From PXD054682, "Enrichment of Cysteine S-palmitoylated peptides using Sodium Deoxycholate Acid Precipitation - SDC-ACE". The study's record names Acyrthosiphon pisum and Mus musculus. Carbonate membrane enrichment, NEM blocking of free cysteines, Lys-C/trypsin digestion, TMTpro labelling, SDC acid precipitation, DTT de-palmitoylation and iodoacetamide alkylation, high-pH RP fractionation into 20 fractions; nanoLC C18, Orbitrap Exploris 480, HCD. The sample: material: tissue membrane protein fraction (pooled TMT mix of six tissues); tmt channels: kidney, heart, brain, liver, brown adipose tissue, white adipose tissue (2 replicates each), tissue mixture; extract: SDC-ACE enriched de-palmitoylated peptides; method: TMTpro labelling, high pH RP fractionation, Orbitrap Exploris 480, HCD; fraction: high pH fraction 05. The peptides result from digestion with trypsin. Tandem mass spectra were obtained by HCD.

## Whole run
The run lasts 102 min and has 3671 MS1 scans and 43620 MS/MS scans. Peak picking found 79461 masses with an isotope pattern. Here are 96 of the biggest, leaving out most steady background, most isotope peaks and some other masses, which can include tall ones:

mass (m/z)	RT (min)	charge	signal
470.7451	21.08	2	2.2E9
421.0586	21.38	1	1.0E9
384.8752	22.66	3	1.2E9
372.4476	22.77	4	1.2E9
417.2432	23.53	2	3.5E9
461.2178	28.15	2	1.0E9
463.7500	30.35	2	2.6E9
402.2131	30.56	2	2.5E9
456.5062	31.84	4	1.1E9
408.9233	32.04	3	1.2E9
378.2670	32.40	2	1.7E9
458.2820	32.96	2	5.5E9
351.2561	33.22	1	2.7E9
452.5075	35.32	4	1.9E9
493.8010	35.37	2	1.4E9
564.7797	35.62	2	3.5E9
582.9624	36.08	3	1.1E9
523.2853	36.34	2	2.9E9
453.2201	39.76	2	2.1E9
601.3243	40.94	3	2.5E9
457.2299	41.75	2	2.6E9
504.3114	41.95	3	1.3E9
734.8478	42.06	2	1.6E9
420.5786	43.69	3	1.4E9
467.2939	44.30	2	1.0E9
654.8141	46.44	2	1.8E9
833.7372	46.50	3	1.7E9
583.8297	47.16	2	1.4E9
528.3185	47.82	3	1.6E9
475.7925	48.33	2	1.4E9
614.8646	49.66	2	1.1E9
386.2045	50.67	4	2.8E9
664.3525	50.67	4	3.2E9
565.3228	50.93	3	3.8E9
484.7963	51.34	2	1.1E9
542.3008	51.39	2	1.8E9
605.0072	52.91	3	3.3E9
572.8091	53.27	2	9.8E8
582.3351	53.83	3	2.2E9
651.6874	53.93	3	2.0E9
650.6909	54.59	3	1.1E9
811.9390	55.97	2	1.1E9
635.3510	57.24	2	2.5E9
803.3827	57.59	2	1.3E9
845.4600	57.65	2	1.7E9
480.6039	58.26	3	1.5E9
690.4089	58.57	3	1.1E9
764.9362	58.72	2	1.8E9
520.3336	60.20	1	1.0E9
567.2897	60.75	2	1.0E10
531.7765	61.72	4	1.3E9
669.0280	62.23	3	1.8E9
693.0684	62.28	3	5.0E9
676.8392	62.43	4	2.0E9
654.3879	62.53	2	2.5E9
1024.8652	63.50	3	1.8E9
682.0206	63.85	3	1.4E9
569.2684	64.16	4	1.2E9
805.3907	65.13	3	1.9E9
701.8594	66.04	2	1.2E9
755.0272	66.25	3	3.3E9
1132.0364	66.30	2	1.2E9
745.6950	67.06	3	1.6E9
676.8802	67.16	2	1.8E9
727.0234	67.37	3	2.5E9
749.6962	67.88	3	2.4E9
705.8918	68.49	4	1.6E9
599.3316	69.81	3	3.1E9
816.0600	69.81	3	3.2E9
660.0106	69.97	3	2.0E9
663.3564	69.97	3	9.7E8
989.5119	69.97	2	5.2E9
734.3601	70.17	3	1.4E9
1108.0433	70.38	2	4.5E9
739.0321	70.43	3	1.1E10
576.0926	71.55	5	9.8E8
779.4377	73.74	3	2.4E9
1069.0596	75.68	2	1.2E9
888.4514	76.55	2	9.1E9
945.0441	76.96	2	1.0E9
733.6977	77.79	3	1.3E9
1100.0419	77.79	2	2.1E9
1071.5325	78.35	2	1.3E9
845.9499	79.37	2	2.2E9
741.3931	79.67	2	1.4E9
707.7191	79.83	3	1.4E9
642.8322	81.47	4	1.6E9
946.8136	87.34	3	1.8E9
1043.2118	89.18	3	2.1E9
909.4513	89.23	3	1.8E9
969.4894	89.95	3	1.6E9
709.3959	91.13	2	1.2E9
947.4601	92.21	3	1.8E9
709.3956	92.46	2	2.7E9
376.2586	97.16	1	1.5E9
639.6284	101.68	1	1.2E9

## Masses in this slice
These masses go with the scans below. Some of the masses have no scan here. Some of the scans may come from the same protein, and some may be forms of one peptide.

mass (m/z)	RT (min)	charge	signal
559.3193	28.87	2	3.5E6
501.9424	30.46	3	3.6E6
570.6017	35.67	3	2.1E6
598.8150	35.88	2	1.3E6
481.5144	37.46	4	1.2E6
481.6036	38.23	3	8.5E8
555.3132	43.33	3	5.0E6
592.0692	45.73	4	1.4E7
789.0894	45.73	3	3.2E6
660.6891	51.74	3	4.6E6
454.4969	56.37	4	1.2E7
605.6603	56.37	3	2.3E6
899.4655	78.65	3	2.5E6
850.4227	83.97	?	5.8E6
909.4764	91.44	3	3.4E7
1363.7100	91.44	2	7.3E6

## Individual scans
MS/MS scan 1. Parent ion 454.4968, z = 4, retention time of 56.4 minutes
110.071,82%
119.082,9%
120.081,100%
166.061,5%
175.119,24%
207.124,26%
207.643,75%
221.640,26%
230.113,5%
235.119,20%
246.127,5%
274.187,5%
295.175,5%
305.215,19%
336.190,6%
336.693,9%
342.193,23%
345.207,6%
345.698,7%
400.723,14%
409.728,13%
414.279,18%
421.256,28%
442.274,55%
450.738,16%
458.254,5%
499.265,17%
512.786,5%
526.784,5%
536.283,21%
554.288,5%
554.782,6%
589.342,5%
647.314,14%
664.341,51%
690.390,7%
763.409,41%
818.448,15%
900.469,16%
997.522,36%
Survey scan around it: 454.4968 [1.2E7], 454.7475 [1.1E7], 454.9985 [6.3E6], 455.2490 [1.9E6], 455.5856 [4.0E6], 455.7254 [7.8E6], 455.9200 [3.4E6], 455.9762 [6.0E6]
Proposed peptide: [TMTpro]-HFTQPHVQDFVR 0.99
Fragment annotation:
- immonium H, 110.071
- immonium F, 120.081
- y1, 175.119
- PH-CO internal, 207.124
- b1(2+), 221.640
- TQ internal, 230.113
- PH internal, 235.119
- y2, 274.187
- b2(2+), 295.175
- intact tag, 305.215
- b3-H2O(2+), 336.693
- b3(2+), 345.698
- b4-H2O(2+), 400.723
- b4(2+), 409.728
- a1, 414.279
- y3, 421.256
- b1, 442.274
- y7(2+), 450.738
- b5(2+), 458.254
- y8(2+), 499.265
- b6(2+), 526.784
- y4, 536.283
- y9-H2O(2+), 554.288
- y9-NH3(2+), 554.782
- b2, 589.342
- y5-NH3, 647.314
- y5, 664.341
- b3, 690.390
- y6, 763.409
- b4, 818.448
- y7, 900.469
- y8, 997.522

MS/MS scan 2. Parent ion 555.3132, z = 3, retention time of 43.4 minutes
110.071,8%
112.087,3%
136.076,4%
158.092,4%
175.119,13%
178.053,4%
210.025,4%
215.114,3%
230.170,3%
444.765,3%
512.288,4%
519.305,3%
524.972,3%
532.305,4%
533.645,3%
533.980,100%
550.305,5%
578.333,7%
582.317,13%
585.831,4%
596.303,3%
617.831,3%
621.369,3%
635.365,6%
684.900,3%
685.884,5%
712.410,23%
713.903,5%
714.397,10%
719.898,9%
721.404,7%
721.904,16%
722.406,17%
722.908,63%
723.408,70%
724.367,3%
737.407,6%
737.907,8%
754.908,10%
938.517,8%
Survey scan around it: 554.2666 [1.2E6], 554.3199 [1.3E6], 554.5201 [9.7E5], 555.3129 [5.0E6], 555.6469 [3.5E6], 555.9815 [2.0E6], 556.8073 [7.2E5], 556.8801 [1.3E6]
Proposed peptide: [TMTpro]-GM[Oxidation]SISRPNAVVGR 0.99
Fragment annotation:
- immonium R-NH3, 112.087
- y1-NH3, 158.092
- y1, 175.119
- y2-NH3, 215.114
- b3-CH4SO, 532.305
- parent-CH4SO(3+), 533.980
- y11(2+), 578.333
- b8(2+), 582.317
- b3, 596.303
- b9(2+), 617.831
- y7, 712.410
- y9-NH3, 938.517

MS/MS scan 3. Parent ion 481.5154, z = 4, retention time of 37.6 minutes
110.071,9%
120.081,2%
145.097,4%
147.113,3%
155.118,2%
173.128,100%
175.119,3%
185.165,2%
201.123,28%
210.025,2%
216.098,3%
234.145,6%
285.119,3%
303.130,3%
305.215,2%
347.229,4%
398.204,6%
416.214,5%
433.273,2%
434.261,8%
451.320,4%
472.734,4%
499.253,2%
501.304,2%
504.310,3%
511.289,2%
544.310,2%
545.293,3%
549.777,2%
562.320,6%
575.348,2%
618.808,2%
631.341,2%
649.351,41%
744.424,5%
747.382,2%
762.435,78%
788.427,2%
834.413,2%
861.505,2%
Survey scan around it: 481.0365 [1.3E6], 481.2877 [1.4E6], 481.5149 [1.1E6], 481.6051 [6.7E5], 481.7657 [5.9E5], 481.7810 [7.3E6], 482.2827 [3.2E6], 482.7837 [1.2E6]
Proposed peptide: [TMTpro]-QAALHTPRPC[Carbamidomethyl]SQPR 0.70
Fragment annotation:
- immonium H, 110.071
- y1, 175.119
- intact tag, 305.215
- b1, 433.273
- y8(2+), 499.253
- b2, 504.310
- y9(2+), 549.777
- b3, 575.348

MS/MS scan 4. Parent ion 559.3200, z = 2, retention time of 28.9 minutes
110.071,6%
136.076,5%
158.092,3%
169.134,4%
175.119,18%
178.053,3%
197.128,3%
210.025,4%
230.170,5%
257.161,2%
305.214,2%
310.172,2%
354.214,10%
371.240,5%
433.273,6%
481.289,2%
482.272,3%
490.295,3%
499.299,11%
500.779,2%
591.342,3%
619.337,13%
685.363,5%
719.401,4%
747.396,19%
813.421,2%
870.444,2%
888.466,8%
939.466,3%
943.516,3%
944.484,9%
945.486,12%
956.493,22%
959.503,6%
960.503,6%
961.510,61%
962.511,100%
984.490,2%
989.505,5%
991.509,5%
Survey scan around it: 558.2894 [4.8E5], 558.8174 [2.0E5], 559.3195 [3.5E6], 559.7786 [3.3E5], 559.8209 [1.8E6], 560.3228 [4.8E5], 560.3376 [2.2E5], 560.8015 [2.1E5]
Proposed peptide: [TMTpro]-QGEQPVR 0.99
Fragment annotation:
- y1-NH3, 158.092
- y1, 175.119
- y2-NH3, 257.161
- intact tag, 305.214
- y3-NH3, 354.214
- y3, 371.240
- b1, 433.273
- y4-H2O, 481.289
- y4-NH3, 482.272
- b2, 490.295
- y4, 499.299
- a3, 591.342
- b3, 619.337
- y6, 685.363
- a4, 719.401
- b4, 747.396
- b6, 943.516

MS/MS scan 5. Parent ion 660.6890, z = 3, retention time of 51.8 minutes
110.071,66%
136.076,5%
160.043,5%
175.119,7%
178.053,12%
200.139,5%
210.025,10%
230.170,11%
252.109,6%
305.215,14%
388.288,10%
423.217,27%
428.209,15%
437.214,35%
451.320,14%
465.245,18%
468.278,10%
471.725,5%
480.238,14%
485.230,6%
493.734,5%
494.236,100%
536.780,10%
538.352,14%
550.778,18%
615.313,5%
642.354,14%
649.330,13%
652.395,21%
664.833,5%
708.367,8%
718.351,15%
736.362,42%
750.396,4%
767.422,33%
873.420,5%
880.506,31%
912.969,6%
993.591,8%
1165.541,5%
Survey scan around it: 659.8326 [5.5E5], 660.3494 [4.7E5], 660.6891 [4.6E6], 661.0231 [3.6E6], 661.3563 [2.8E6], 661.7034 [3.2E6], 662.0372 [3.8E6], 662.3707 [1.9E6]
Proposed peptide: [TMTpro]-C[Carbamidomethyl]PSSHNILDNSK[TMTpro] 0.99
Fragment annotation:
- immonium H, 110.071
- HN internal, 252.109
- intact tag, 305.215
- b5-H2O(2+), 428.209
- b5(2+), 437.214
- y1, 451.320
- b1, 465.245
- b6-H2O(2+), 485.230
- b6(2+), 494.236
- y2, 538.352
- b7(2+), 550.778
- b3, 649.330
- y3, 652.395
- b9(2+), 664.833
- a4, 708.367
- b4-H2O, 718.351
- b4, 736.362
- y4-NH3, 750.396
- y4, 767.422
- b5, 873.420
- y5, 880.506
- y6, 993.591

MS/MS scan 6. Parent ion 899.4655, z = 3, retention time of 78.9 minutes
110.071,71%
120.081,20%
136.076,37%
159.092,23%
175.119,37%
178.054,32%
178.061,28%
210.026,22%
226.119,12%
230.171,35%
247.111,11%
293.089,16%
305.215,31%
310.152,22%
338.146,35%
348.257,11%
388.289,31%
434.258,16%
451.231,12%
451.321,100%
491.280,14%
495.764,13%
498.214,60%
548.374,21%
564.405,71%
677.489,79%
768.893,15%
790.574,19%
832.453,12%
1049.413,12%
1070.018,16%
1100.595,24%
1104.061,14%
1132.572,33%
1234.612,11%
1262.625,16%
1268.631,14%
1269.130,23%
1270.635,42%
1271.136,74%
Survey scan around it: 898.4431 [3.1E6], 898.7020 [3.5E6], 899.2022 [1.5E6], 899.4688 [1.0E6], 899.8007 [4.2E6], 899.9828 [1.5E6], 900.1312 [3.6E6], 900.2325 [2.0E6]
Proposed peptide: [TMTpro]-EGPPFISEAAVRGNAAVLDYC[Carbamidomethyl]R 0.60
Fragment annotation:
- immonium F, 120.081
- immonium Y, 136.076
- y1, 175.119
- intact tag, 305.215
- b1, 434.258
- b2, 491.280
- y3, 498.214
- b5, 832.453

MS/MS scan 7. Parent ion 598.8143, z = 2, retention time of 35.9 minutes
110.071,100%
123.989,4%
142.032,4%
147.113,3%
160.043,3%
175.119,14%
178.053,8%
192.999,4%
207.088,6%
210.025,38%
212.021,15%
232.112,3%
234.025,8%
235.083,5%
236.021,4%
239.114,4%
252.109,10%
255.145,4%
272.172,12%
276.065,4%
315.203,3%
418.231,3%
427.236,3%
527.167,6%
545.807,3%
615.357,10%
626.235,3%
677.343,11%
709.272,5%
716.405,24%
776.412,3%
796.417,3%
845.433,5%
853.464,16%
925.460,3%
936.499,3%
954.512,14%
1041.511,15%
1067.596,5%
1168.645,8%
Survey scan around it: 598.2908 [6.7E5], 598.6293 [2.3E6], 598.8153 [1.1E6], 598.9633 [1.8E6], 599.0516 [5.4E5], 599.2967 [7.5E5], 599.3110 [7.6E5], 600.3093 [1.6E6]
Proposed peptide: [TMTpro]-QAYEEPR 0.75
Fragment annotation:
- y1, 175.119
- y2-NH3, 255.145
- y2, 272.172
- b4, 796.417
- b5, 925.460

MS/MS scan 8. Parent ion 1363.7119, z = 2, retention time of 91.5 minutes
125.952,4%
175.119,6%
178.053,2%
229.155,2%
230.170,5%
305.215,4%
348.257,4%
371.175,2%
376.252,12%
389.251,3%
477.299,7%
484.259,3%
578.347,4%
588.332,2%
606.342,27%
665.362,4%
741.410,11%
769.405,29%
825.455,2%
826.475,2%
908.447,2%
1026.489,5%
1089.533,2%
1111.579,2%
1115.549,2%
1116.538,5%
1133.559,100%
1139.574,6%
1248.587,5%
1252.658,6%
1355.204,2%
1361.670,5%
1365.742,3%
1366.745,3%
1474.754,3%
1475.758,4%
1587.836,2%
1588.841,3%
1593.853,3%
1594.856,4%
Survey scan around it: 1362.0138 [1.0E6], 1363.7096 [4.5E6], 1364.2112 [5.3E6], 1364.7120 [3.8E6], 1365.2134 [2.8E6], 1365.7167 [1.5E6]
Proposed peptide: [TMTpro]-ATEYPC[Carbamidomethyl]LLILDPQNEFETLR 0.99
Fragment annotation:
- y1, 175.119
- intact tag, 305.215
- a1, 348.257
- PC[Carbamidomethyl]L internal, 371.175
- b1, 376.252
- y3, 389.251
- b2, 477.299
- PC[Carbamidomethyl]LL internal, 484.259
- a3, 578.347
- b3-H2O, 588.332
- b3, 606.342
- y5, 665.362
- a4, 741.410
- b4, 769.405
- y7, 908.447
- b6, 1026.489
- a7, 1111.579
- y9-H2O, 1115.549
- y9-NH3, 1116.538
- y9, 1133.559
- b7, 1139.574
- y10, 1248.587
- b8, 1252.658
- parent-NH3(2+), 1355.204
- y11, 1361.670
- b9, 1365.742
- b9 13C, 1366.745
- y12, 1474.754
- y12 13C, 1475.758
- y13, 1587.836
- y13 13C, 1588.841
- b11, 1593.853
- b11 13C, 1594.856

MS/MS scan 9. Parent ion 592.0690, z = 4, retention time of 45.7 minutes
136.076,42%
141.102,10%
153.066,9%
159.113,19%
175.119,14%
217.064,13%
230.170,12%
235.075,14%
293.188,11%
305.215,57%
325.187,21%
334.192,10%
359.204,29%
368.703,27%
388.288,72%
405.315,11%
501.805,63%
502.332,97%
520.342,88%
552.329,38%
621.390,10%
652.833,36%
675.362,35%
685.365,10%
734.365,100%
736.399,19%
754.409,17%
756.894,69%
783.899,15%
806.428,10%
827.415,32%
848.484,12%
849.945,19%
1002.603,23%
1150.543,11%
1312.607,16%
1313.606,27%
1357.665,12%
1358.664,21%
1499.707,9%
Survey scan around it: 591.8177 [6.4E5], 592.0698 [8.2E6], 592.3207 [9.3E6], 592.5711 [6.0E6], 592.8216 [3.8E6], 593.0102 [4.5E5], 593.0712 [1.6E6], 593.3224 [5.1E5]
Proposed peptide: K[TMTpro]SM[Oxidation]SVYC[Carbamidomethyl]TPTRADPK[TMTpro] 0.85
Fragment annotation:
- immonium Y, 136.076
- SM[Oxidation]-H2O internal, 217.064
- SM[Oxidation] internal, 235.075
- intact tag, 305.215
- b3-H2O(2+), 325.187
- b3(2+), 334.192
- b4-H2O(2+), 368.703
- a1, 405.315
- b2-H2O, 502.332
- b2, 520.342
- y9(2+), 675.362
- b4-H2O, 736.399
- b4, 754.409
- y10(2+), 756.894
- y11(2+), 806.428
- y12(2+), 849.945

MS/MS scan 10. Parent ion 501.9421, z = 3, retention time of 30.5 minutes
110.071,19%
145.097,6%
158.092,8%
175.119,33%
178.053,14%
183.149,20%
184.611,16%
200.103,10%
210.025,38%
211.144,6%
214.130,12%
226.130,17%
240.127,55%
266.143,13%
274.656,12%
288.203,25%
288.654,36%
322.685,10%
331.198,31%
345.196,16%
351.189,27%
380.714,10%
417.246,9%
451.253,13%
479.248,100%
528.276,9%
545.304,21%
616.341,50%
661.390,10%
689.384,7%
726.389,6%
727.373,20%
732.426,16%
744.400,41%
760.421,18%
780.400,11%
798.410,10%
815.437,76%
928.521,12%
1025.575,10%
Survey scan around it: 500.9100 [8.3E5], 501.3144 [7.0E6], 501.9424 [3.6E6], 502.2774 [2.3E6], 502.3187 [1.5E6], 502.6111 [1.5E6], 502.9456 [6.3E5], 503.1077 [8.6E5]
Proposed peptide: GRHQPLAQAQELR 0.99
Fragment annotation:
- immonium H, 110.071
- y1-NH3, 158.092
- y1, 175.119
- PL-CO internal, 183.149
- AQ internal, 200.103
- PL internal, 211.144
- b2, 214.130
- b4(2+), 240.127
- y2, 288.203
- b5(2+), 288.654
- b6(2+), 345.196
- b3, 351.189
- b7(2+), 380.714
- y3, 417.246
- a4, 451.253
- b4, 479.248
- y4-NH3, 528.276
- y4, 545.304
- y5, 616.341
- a6, 661.390
- b6, 689.384
- y6-H2O, 726.389
- y6-NH3, 727.373
- a7, 732.426
- y6, 744.400
- b7, 760.421
- y7-NH3, 798.410
- y7, 815.437
- y8, 928.521
- y9, 1025.575

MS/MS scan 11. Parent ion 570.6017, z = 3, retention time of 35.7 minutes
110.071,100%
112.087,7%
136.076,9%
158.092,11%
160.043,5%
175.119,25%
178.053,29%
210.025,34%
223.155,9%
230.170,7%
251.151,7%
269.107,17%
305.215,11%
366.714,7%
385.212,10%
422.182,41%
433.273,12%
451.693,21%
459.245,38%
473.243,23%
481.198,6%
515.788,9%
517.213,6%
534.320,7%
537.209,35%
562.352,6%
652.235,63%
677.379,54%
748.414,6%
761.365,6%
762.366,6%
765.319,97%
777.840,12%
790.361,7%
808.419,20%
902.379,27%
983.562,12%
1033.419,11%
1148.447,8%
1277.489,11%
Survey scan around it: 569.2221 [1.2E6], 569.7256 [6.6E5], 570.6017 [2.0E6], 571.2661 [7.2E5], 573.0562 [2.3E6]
Proposed peptide: [TMTpro]-KEDMHLDDC[Carbamidomethyl]SR 0.50; or K[TMTpro]EDMHLDDC[Carbamidomethyl]SR 0.50
The doubt is over which residue is modified.
Fragment annotation for the leading candidate:
- immonium H, 110.071
- immonium R-NH3, 112.087
- y1-NH3, 158.092
- y1, 175.119
- HL-CO internal, 223.155
- HL internal, 251.151
- y4(2+), 269.107
- intact tag, 305.215
- y3, 422.182
- y7(2+), 451.693
- b5(2+), 473.243
- y8(2+), 517.213
- y4, 537.209
- b2, 562.352
- y5, 652.235
- b3, 677.379
- y6, 765.319
- b4, 808.419
- y7, 902.379
- y8, 1033.419
- y9, 1148.447
- y10, 1277.489

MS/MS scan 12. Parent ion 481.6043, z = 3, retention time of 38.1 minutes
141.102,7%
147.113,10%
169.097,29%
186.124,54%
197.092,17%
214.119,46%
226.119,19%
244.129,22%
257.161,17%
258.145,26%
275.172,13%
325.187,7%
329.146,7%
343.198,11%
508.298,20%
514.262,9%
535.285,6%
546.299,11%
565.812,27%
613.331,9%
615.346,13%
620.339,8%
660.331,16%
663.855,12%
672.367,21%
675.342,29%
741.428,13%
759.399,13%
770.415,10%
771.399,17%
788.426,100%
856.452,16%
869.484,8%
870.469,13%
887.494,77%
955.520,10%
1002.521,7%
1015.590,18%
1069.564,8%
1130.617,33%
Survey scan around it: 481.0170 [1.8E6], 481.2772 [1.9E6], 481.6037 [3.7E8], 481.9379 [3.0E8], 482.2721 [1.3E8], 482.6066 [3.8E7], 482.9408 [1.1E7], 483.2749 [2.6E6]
Proposed peptide: [TMTpro]-DPGDVVPVGQR 0.35; or [TMTpro]-YPVTGLFEGR 0.10
More than one peptide fits the precursor and some of the fragments.
Fragment annotation for the leading candidate:
- b5-H2O, 770.415
- b5, 788.426
- y8, 869.484
- b6, 887.494

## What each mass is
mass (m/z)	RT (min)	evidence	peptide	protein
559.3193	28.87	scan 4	[TMTpro]-QGEQPVR	Atp2a3
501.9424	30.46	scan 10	GRHQPLAQAQELR	Slc19a1
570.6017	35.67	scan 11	[TMTpro]-KEDMHLDDC[Carbamidomethyl]SR (site uncertain)	Atp2a3
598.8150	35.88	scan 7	[TMTpro]-QAYEEPR (uncertain)	Slc19a1, if the peptide is right
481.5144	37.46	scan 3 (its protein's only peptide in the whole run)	[TMTpro]-QAALHTPRPC[Carbamidomethyl]SQPR (uncertain)	Nyap1, if the peptide is right (rests on one peptide)
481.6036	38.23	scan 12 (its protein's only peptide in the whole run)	[TMTpro]-DPGDVVPVGQR (only a guess)	Itm2b, if the peptide is right (rests on one peptide)
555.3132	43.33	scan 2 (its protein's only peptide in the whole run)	[TMTpro]-GM[Oxidation]SISRPNAVVGR	B4galt1 (rests on one peptide)
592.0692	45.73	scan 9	K[TMTpro]SM[Oxidation]SVYC[Carbamidomethyl]TPTRADPK[TMTpro]	Atp2a3
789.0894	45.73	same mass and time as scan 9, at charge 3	K[TMTpro]SM[Oxidation]SVYC[Carbamidomethyl]TPTRADPK[TMTpro]	Atp2a3
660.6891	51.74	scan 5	[TMTpro]-C[Carbamidomethyl]PSSHNILDNSK[TMTpro]	Nt5c3b
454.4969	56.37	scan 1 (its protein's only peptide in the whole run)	[TMTpro]-HFTQPHVQDFVR	Acsf3 (rests on one peptide)
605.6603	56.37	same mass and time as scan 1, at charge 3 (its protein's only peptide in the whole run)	[TMTpro]-HFTQPHVQDFVR	Acsf3 (rests on one peptide)
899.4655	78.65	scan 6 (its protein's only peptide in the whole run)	[TMTpro]-EGPPFISEAAVRGNAAVLDYC[Carbamidomethyl]R (uncertain)	Emc6, if the peptide is right (rests on one peptide)
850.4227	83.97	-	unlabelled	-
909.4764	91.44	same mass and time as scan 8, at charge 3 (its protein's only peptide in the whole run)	[TMTpro]-ATEYPC[Carbamidomethyl]LLILDPQNEFETLR	Tbc1d13 (rests on one peptide)
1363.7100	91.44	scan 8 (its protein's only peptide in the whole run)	[TMTpro]-ATEYPC[Carbamidomethyl]LLILDPQNEFETLR	Tbc1d13 (rests on one peptide)

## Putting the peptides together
- Scans 4, 9 and 11: 3 peptides of Sarcoplasmic/endoplasmic reticulum calcium ATPase 3 (Atp2a3, Q64518). These scans cover residues 397-403, 492-506 and 573-583 of its 999 residues.